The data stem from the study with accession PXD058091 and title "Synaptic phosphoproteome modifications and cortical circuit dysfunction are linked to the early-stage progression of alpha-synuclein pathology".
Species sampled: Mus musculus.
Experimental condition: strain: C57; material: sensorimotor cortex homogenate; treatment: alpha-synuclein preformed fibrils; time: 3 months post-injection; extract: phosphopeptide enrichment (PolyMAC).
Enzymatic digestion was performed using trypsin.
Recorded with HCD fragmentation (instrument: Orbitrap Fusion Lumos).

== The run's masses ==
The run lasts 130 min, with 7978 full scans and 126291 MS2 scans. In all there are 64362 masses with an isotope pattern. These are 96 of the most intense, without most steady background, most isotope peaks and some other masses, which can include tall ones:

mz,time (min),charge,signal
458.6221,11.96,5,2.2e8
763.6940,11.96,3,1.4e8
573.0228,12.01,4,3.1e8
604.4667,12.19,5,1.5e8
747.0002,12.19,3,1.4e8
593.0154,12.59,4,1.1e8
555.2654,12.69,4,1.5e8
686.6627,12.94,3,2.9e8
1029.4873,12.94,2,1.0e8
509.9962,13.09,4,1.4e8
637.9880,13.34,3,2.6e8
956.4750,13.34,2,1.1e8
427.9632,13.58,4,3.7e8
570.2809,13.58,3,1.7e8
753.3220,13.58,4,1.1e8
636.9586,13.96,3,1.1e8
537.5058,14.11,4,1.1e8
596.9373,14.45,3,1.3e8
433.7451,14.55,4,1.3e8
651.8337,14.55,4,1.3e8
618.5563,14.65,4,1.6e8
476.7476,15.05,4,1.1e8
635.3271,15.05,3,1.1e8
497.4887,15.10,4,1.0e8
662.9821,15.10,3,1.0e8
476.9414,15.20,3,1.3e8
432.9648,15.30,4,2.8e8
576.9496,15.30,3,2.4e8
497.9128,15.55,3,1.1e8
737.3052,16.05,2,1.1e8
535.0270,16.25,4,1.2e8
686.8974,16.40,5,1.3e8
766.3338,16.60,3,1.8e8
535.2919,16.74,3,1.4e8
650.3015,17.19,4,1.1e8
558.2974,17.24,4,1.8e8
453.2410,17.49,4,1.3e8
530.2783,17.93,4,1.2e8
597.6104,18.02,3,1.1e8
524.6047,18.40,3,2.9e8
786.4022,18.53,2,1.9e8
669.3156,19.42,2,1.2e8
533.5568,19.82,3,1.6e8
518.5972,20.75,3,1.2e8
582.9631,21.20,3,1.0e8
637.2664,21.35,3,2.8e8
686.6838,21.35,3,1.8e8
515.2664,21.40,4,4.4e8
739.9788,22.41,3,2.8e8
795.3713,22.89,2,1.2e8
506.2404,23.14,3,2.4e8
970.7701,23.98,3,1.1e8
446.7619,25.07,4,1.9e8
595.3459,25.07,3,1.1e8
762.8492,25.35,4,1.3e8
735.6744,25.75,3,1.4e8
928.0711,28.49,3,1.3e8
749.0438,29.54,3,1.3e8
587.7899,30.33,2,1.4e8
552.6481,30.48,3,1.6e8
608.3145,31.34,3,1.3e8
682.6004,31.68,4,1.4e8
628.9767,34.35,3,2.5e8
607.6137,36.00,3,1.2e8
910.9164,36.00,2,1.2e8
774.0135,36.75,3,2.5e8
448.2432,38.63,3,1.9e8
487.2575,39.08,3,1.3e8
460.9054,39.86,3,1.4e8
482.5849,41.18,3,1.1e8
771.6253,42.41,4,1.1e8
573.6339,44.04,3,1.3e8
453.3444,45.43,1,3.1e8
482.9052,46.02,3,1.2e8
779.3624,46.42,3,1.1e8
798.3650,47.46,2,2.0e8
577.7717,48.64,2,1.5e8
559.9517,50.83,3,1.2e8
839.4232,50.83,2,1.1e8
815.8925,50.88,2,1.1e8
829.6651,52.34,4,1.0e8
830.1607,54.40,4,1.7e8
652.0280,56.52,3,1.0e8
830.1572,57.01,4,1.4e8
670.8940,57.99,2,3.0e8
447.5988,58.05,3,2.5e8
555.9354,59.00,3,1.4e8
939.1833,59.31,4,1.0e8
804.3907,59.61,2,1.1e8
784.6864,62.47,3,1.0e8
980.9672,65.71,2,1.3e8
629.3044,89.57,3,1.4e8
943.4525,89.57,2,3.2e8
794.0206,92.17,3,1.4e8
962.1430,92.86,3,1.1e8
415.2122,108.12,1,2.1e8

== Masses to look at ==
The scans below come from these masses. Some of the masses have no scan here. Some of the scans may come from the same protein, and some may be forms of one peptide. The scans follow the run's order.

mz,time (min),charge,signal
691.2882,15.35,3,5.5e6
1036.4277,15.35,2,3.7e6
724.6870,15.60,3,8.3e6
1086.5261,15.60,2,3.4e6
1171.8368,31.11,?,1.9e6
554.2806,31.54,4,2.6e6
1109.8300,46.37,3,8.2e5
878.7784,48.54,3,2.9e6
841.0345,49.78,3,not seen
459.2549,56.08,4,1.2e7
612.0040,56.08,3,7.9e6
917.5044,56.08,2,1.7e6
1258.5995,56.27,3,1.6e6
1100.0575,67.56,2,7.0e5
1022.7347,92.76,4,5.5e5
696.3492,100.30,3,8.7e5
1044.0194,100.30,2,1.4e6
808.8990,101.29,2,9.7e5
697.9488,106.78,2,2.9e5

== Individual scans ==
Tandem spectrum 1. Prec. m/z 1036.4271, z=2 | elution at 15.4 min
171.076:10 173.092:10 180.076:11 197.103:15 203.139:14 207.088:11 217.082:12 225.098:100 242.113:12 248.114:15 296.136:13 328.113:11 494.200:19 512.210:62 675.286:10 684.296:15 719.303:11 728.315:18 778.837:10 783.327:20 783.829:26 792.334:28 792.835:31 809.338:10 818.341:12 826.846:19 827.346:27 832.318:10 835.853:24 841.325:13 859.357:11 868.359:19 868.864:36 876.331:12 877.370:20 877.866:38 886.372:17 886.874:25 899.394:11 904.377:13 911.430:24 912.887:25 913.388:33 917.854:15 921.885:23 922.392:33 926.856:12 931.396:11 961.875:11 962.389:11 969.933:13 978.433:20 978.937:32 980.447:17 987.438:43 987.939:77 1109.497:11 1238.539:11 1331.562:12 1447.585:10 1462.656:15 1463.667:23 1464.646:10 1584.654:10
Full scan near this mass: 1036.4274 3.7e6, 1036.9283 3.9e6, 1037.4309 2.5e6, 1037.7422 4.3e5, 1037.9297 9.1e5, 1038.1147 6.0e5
Candidate sequences:
- HSATDKRDS[+79.9663]EEESESTAL | strong
- HSATDKRDSEEES[+79.9663]ESTAL | very weak
Peaks accounted for under the best match:
  203.14 y2
  225.10 b2
  296.14 b3
  512.21 b5
  911.43 b8
  841.33 b14^2
  1462.66 y13-H3PO4
  207.09 b2-H2O
  494.20 b5-H2O
  980.45 b9-H3PO4
  1109.50 b10-H3PO4
  1238.54 b11-H3PO4
  684.30 b12-H3PO4^2
  792.33 b14-H3PO4^2
  832.32 b14-H2O^2
  835.85 b15-H3PO4^2
  876.33 b15-NH3^2
  886.37 b16-H3PO4^2
  926.86 b16-NH3^2
  921.89 b17-H3PO4^2
  961.88 b17-H2O^2
  197.10 a2
  987.44 prec-H3PO4^2
  792.84 b14-H3PO4^2 M+1
  886.87 b16-H3PO4^2 M+1
  922.39 b17-H3PO4^2 M+1
  987.94 prec-H3PO4^2 M+1
  1463.67 y13-H3PO4 M+1

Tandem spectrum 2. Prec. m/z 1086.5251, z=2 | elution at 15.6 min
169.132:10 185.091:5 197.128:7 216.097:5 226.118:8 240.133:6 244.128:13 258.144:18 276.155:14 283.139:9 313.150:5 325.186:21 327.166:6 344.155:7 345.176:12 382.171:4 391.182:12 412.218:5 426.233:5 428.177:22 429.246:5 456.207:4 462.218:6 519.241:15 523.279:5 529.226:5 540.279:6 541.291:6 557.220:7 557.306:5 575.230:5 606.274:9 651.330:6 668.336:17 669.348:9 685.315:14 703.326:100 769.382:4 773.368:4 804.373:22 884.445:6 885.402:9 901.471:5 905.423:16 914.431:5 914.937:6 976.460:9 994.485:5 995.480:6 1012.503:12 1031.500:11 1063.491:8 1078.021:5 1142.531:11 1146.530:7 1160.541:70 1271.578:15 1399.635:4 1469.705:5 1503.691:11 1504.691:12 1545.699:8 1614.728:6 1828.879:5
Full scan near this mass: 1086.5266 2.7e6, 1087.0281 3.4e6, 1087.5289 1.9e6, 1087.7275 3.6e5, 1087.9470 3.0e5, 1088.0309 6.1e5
Candidate sequences:
- DKTPVQSQQPSATTPSGADEK | very strong
Peaks accounted for:
  276.16 y2
  391.18 y3
  462.22 y4
  519.24 y5
  606.27 y6
  703.33 y7
  804.37 y8
  905.42 y9
  976.46 y10
  1063.49 y11
  1160.54 y12
  1503.69 y15
  914.43 y18^2
  244.13 b2
  345.18 b3
  541.29 b5
  669.35 b6
  884.45 b8
  1012.50 b9
  1469.71 b14
  258.14 y2-H2O
  685.32 y7-H2O
  1142.53 y12-H2O
  1271.58 y13-NH3
  1399.64 y14-NH3
  1614.73 y16-NH3
  226.12 b2-H2O
  327.17 b3-H2O
  994.49 b9-H2O
  995.48 b9-NH3
  1078.02 prec-NH3^2
  169.13 int. PV-CO
  185.09 int. PS
  197.13 int. PV
  216.10 int. QS
  313.15 int. QPS
  325.19 int. PVQ
  344.16 int. QSQ
  412.22 int. PVQS
  426.23 int. TPVQ
  428.18 int. PSGAD
  540.28 int. PVQSQ
  557.22 int. PSGADE
  668.34 int. PVQSQQ
  914.94 y18^2 M+1
  1504.69 y15 M+1

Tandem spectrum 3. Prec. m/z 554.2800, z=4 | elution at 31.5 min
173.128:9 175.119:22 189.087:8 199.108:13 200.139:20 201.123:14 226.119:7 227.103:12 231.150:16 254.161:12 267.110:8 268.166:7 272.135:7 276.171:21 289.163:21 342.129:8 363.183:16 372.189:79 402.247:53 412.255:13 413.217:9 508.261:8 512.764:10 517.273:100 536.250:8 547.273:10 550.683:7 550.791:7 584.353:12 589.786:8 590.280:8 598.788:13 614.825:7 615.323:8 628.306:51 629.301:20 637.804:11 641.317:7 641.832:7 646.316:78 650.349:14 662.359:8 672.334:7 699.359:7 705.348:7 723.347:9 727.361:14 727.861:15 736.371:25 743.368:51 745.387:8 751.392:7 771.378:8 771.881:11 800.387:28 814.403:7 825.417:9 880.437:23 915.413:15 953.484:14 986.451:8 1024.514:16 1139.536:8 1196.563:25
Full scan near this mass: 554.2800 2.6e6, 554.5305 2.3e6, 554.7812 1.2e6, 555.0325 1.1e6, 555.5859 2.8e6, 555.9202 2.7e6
Candidate sequences:
- KFPGIKHEYQAN[+0.9840]GPEDLNR | very strong
Peaks accounted for:
  175.12 y1
  289.16 y2
  402.25 y3
  517.27 y4
  646.32 y5
  743.37 y6
  372.19 y6^2
  800.39 y7
  915.41 y8
  986.45 y9
  276.17 b2
  614.83 b10^2
  650.35 b11^2
  736.37 b13^2
  272.14 y2-NH3
  628.31 y5-H2O
  363.18 y6-H2O^2
  413.22 b4-NH3
  641.83 b11-NH3^2
  727.36 b13-H2O^2
  727.86 b13-NH3^2
  199.11 int. PE-CO
  227.10 int. PE
  267.11 int. HE
  268.17 int. PGI
  342.13 int. PED
  662.36 int. PGIKHE
  615.32 b10^2 M+1

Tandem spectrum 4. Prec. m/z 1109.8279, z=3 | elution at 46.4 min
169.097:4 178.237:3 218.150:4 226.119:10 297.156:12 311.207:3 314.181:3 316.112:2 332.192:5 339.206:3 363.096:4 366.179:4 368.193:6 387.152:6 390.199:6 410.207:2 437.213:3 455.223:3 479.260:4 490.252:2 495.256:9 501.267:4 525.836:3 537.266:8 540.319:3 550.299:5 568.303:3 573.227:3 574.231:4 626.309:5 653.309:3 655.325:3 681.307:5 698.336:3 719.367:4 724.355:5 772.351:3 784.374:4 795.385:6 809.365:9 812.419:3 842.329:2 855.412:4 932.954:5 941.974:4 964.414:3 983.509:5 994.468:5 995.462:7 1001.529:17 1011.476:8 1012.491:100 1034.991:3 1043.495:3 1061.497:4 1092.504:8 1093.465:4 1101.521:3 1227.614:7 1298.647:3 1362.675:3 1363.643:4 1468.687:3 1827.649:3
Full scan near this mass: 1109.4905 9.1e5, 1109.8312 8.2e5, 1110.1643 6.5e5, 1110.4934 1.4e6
Candidate sequences:
- APQASIC[+57.0215]SDVDGFPTSQATS[+79.9663]PEPGKKDEEAK | weak
- APQASIC[+57.0215]SDVDGFPTS[+79.9663]QATSPEPGKKDEEAK | very weak
- APQASIC[+57.0215]SDVDGFPTSQAT[+79.9663]SPEPGKKDEEAK | very weak
Peaks accounted for under the best match:
  218.15 y2
  719.37 y6
  1001.53 y9
  501.27 y9^2
  1227.61 y11
  1092.50 y20^2
  169.10 b2
  297.16 b3
  368.19 b4
  455.22 b5
  568.30 b6
  574.23 y5-NH3
  983.51 y9-H2O
  1043.50 y20-H3PO4^2
  437.21 b5-H2O
  550.30 b6-H2O
  363.10 int. C[+57.0215]SD
  387.15 int. DVDG

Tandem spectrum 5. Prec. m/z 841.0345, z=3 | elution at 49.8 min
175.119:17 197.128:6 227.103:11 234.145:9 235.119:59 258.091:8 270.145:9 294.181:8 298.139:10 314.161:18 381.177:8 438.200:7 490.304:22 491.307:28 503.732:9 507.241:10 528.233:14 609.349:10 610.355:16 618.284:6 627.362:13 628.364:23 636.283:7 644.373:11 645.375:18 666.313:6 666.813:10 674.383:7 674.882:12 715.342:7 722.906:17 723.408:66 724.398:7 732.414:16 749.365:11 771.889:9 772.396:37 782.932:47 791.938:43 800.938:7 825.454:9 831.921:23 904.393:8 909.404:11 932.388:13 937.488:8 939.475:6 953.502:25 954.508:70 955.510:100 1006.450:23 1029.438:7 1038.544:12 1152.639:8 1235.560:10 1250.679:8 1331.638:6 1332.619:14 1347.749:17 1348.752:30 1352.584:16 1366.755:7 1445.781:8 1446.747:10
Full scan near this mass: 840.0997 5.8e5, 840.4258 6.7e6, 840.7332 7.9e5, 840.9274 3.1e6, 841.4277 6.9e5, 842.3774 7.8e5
Candidate sequences:
- DSSGNWREPPPEYPC[+57.0215]IETGDSK | strong
Peaks accounted for:
  234.15 y2
  507.24 y5
  636.28 y6
  749.37 y7
  909.40 y8
  1006.45 y9
  503.73 y9^2
  932.39 b8
  1029.44 b9
  1352.58 b12
  904.39 a8

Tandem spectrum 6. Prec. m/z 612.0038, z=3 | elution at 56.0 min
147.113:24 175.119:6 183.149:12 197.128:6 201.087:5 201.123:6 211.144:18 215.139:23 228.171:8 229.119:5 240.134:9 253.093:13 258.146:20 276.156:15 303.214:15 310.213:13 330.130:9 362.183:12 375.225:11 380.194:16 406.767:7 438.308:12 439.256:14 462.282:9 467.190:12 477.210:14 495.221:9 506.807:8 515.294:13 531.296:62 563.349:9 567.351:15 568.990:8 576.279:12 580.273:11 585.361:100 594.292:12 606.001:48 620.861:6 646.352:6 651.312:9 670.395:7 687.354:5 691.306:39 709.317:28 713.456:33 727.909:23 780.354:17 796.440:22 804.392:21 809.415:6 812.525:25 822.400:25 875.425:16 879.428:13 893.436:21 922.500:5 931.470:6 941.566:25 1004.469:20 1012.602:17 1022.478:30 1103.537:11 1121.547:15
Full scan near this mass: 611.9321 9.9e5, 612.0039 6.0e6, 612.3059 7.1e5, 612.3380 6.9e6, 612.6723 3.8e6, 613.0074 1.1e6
Candidate sequences:
- ELHDVDLAEVKPLVEK | very strong
Peaks accounted for:
  147.11 y1
  276.16 y2
  375.23 y3
  585.36 y5
  713.46 y6
  812.53 y7
  406.77 y7^2
  941.57 y8
  1012.60 y9
  506.81 y9^2
  563.35 y10^2
  620.86 y11^2
  670.40 y12^2
  727.91 y13^2
  796.44 y14^2
  531.30 y14^3
  568.99 y15^3
  380.19 b3
  495.22 b4
  594.29 b5
  709.32 b6
  822.40 b7
  893.44 b8
  1022.48 b9
  1121.55 b10
  258.15 y2-H2O
  567.35 y5-H2O
  462.28 y8-H2O^2
  362.18 b3-H2O
  477.21 b4-H2O
  576.28 b5-H2O
  691.31 b6-H2O
  804.39 b7-H2O
  875.43 b8-H2O
  1004.47 b9-H2O
  1103.54 b10-H2O
  215.14 a2
  606.00 prec-H2O^3
  183.15 int. PL-CO
  201.09 int. AE
  201.12 int. DL-CO
  211.14 int. PL
  228.17 int. VK
  229.12 int. DL
  253.09 int. HD
  310.21 int. PLV
  330.13 int. DVD
  438.31 int. VKPL
  439.26 int. PLVE
  467.19 int. HDVD

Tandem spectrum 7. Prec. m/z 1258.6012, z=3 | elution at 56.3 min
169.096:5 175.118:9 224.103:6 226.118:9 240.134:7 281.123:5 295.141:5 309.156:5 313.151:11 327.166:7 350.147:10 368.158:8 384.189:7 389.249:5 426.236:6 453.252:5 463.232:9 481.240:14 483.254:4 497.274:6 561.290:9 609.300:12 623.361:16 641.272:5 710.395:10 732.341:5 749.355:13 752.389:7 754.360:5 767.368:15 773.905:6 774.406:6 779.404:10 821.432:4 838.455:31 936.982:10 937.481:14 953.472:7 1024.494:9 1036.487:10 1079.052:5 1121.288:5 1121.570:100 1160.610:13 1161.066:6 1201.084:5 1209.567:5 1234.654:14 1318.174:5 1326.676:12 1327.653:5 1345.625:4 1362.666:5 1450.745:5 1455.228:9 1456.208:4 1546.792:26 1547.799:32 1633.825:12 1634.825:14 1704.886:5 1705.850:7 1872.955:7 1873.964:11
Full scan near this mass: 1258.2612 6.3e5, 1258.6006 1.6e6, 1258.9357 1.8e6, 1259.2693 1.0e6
Candidate sequences:
- GS[+79.9663]PGSIQGTPC[+57.0215]PGTQLGPQPAASPSQLPADQSPHTLR selected as M+1 | weak
- GSPGSIQGT[+79.9663]PC[+57.0215]PGTQLGPQPAASPSQLPADQSPHTLR selected as M+1 | very weak
- GSPGS[+79.9663]IQGTPC[+57.0215]PGTQLGPQ[+0.9840]PAASPSQLPADQSPHTLR | very weak
- GSPGS[+79.9663]IQGTPC[+57.0215]PGTQLGPQPAASPSQLPADQSPHTLR selected as M+1 | very weak
Peaks accounted for under the best match:
  175.12 y1
  389.25 y3
  623.36 y5
  710.40 y6
  838.46 y7
  953.47 y8
  1121.57 y10
  561.29 y10^2
  1234.65 y11
  1546.79 y14
  773.91 y14^2
  1633.83 y15
  1704.89 y16
  1872.96 y18
  936.98 y18^2
  821.43 y7-NH3
  224.10 b3-H3PO4
  281.12 b4-H3PO4
  368.16 b5-H3PO4
  481.24 b6-H3PO4
  609.30 b7-H3PO4
  767.37 b9-H3PO4
  169.10 int. PA
  226.12 int. PQ
  240.13 int. PAA
  295.14 int. PSQ-H2O
  313.15 int. PSQ
  327.17 int. PAAS
  384.19 int. QGTP
  426.24 int. PSQL
  483.25 int. PGSIQ
  497.27 int. PGTQL
  641.27 int. PC[+57.0215]PGTQ
  774.41 y14^2 M+1
  937.48 y18^2 M+1
  1547.80 y14 M+1
  1634.83 y15 M+1
  1873.96 y18 M+1

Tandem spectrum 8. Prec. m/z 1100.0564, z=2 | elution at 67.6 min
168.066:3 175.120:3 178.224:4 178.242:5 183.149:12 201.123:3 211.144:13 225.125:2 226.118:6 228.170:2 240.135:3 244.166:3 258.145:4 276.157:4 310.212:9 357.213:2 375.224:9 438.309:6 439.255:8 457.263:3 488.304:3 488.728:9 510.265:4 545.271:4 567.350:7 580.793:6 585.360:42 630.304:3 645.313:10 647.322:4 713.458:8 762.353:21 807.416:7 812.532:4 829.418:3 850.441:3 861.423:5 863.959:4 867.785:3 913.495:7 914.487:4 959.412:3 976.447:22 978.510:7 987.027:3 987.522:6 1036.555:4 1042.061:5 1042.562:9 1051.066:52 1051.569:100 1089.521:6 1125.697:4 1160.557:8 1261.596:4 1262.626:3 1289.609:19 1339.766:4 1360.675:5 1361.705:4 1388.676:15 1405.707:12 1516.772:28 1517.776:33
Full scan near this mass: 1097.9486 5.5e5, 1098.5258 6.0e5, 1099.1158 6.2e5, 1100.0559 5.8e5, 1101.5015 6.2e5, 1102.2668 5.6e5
Relative to scan 6, the neutral mass is about 365.11 Da heavier. The peaks in common include scan 6's y2, y3, y5, y6 and y7. Shifted by that mass: that scan's b5 to 959.41 (b7 here).
Candidate sequences:
- [+42.0106]-S[+79.9663]RELHDVDLAEVKPLVEK | very strong
Peaks accounted for:
  276.16 y2
  375.22 y3
  488.30 y4
  585.36 y5
  713.46 y6
  812.53 y7
  1125.70 y10
  1339.77 y12
  959.41 b7
  258.15 y2-H2O
  357.21 y3-H2O
  567.35 y5-H2O
  987.03 y17-NH3^2
  510.27 b4-H3PO4
  647.32 b5-H3PO4
  762.35 b6-H3PO4
  861.42 b7-H3PO4
  976.45 b8-H3PO4
  1089.52 b9-H3PO4
  545.27 b9-H3PO4^2
  1160.56 b10-H3PO4
  580.79 b10-H3PO4^2
  1289.61 b11-H3PO4
  645.31 b11-H3PO4^2
  1388.68 b12-H3PO4
  1516.77 b13-H3PO4
  807.42 b14-H3PO4^2
  863.96 b15-H3PO4^2
  913.50 b16-H3PO4^2
  1051.07 prec-H3PO4^2
  183.15 int. PL-CO
  211.14 int. PL
  228.17 int. VK
  310.21 int. PLV
  438.31 int. VKPL
  439.26 int. PLVE
  987.52 y17-NH3^2 M+1
  1051.57 prec-H3PO4^2 M+1
  1517.78 b13-H3PO4 M+1

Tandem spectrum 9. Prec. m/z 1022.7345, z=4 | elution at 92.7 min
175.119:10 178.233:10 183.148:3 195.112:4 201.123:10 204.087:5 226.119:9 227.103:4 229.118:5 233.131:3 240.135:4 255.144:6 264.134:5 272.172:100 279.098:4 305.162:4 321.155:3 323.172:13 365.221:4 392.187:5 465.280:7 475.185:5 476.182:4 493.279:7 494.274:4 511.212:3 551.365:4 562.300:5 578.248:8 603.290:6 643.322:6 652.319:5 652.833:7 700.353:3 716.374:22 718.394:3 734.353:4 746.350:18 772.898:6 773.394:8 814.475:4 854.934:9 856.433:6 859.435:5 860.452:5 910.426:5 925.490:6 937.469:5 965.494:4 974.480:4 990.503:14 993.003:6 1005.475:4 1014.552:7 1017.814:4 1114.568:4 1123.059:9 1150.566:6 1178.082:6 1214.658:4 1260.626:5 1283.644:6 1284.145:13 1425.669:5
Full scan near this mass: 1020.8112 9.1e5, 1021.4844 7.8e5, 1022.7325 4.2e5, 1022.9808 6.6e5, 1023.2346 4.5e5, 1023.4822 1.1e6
Candidate sequences:
- DLYDAMPGS[+79.9663]PPQGLPPQPYPIATHGGSIQYIPFDDPR | moderate
Peaks accounted for:
  175.12 y1
  272.17 y2
  746.35 y6
  859.44 y7
  1150.57 y9
  1283.64 y23^2
  229.12 b2
  392.19 b3
  578.25 b5
  255.14 y2-NH3
  1005.48 y8-NH3
  1178.08 y21-NH3^2
  201.12 a2
  323.17 int. PPQ
  365.22 int. GLPP
  475.19 int. PFDD
  493.28 int. PPQGL
  1284.15 y23^2 M+1

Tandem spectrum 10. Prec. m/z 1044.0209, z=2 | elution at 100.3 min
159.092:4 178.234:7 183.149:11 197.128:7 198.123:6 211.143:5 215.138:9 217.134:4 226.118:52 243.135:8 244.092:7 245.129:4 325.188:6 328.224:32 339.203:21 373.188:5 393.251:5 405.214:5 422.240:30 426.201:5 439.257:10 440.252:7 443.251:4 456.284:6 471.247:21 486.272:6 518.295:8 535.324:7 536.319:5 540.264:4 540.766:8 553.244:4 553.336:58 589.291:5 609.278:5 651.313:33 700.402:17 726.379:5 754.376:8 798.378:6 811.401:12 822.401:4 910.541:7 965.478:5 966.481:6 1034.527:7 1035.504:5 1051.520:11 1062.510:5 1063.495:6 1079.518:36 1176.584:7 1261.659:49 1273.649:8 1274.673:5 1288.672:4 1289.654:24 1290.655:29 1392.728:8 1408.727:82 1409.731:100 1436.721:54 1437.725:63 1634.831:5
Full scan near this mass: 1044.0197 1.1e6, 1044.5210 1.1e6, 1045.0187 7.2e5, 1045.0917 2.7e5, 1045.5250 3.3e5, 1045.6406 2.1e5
Candidate sequences:
- AWGRPWGPGNPIFPQLT[+79.9663]L | very strong
Peaks accounted for:
  426.20 y3
  651.31 y5
  798.38 y6
  471.25 b4
  754.38 b6
  811.40 b7
  965.48 b9
  1079.52 b10
  540.26 b10^2
  1176.58 b11
  1289.65 b12
  1436.72 b13
  215.14 y2-H3PO4
  328.22 y3-H3PO4
  456.28 y4-H3PO4
  553.34 y5-H3PO4
  700.40 y6-H3PO4
  910.54 y8-H3PO4
  443.25 a4
  1051.52 a10
  1261.66 a12
  1408.73 a13
  1035.50 prec-NH3^2
  325.19 int. NPI
  339.20 int. PQL
  373.19 int. FPQ
  486.27 int. IFPQ
  609.28 int. PWGPGN
  159.09 imm W
  1290.66 b12 M+1
  1409.73 a13 M+1
  1437.73 b13 M+1

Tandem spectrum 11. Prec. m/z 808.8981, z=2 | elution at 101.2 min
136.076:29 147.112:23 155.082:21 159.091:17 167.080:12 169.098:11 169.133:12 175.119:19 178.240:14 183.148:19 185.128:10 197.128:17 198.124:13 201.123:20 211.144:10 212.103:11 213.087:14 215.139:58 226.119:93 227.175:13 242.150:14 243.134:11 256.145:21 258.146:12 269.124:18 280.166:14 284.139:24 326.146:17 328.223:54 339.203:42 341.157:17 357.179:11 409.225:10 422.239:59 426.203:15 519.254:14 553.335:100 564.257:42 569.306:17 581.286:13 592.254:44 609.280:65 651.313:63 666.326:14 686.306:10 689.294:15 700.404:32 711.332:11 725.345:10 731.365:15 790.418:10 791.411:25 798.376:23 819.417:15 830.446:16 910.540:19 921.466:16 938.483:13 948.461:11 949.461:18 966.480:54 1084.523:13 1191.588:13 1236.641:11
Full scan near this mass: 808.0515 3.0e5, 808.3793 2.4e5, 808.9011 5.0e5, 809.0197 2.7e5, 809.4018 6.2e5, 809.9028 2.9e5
Compared with scan 10, the neutral mass is about 470.25 Da lighter. Shared peaks include scan 10's y3, y5 and y6. Shifted by that mass: scan 10's b6 to 284.14 (b2 here), b7 to 341.16 (b3 here), b10 to 609.28 (b6 here), b12 to 819.42 (b8 here), b13 to 966.48 (b9 here).
Candidate sequences:
- PWGPGNPIFPQLT[+79.9663]L | very strong
Peaks accounted for:
  426.20 y3
  651.31 y5
  798.38 y6
  284.14 b2
  341.16 b3
  609.28 b6
  819.42 b8
  966.48 b9
  1191.59 b11
  215.14 y2-H3PO4
  328.22 y3-H3PO4
  553.34 y5-H3PO4
  700.40 y6-H3PO4
  910.54 y8-H3PO4
  592.25 b6-NH3
  689.29 b7-NH3
  948.46 b9-H2O
  949.46 b9-NH3
  256.15 a2
  581.29 a6
  938.48 a9
  155.08 int. GP
  183.15 int. PI-CO
  198.12 int. PQ-CO
  211.14 int. PI
  212.10 int. NP
  226.12 int. PQ
  242.15 int. QL
  269.12 int. PGN
  326.15 int. GPGN
  339.20 int. PQL
  159.09 imm W

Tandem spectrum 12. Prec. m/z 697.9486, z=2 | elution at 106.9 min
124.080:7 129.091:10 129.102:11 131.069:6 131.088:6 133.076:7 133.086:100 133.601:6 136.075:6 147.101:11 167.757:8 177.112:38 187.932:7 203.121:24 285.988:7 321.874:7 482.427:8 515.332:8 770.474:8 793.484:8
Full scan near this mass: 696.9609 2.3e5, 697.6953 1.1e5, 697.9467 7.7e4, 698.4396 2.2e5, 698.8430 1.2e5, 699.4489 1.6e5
Candidate sequences:
- VLPPKVVFLQVR | weak
Peaks accounted for:
  515.33 y4

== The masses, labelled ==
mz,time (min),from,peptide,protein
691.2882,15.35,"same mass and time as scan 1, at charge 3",HSATDKRDS[+79.9663]EEESESTAL (site uncertain),Arhgap44
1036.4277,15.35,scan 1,HSATDKRDS[+79.9663]EEESESTAL (site uncertain),Arhgap44
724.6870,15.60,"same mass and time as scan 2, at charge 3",DKTPVQSQQPSATTPSGADEK,Psmd2
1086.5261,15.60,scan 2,DKTPVQSQQPSATTPSGADEK,Psmd2
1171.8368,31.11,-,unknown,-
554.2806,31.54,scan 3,KFPGIKHEYQAN[+0.9840]GPEDLNR,Dstn
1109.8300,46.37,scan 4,APQASIC[+57.0215]SDVDGFPTSQATS[+79.9663]PEPGKKDEEAK (site uncertain),Jcad
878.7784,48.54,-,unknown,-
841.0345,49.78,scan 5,DSSGNWREPPPEYPC[+57.0215]IETGDSK,Ntaq1
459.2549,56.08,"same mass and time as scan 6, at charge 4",ELHDVDLAEVKPLVEK,Ndrg1
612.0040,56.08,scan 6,ELHDVDLAEVKPLVEK,Ndrg1
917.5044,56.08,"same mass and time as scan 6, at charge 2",ELHDVDLAEVKPLVEK,Ndrg1
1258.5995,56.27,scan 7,GS[+79.9663]PGSIQGTPC[+57.0215]PGTQLGPQPAASPSQLPADQSPHTLR selected as M+1 (modification uncertain),Arhgap44
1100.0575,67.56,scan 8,[+42.0106]-S[+79.9663]RELHDVDLAEVKPLVEK,Ndrg1
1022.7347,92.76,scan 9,DLYDAMPGS[+79.9663]PPQGLPPQPYPIATHGGSIQYIPFDDPR (uncertain),"Jcad, if the peptide is right"
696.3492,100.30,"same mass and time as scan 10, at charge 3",AWGRPWGPGNPIFPQLT[+79.9663]L,Gpr162
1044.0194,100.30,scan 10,AWGRPWGPGNPIFPQLT[+79.9663]L,Gpr162
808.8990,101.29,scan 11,PWGPGNPIFPQLT[+79.9663]L,Gpr162
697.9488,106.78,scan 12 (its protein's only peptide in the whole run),VLPPKVVFLQVR (uncertain),"Predicted gene, 20738 (Q810R8), if the peptide is right (rests on one peptide)"

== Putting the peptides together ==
- Scans 1 and 7: 2 peptides of Rho GTPase-activating protein 44 (Arhgap44, Q5SSM3). These scans cover residues 605-641 and 797-814 of its 814 residues.
- Scans 6 and 8: 2 peptides of Protein NDRG1 (Ndrg1, Q62433). These scans cover residues 2-19 of its 394 residues.
- Scans 10 and 11: 2 peptides of Probable G-protein coupled receptor 162 (Gpr162, Q3UN16). These scans cover residues 571-588 of its 588 residues.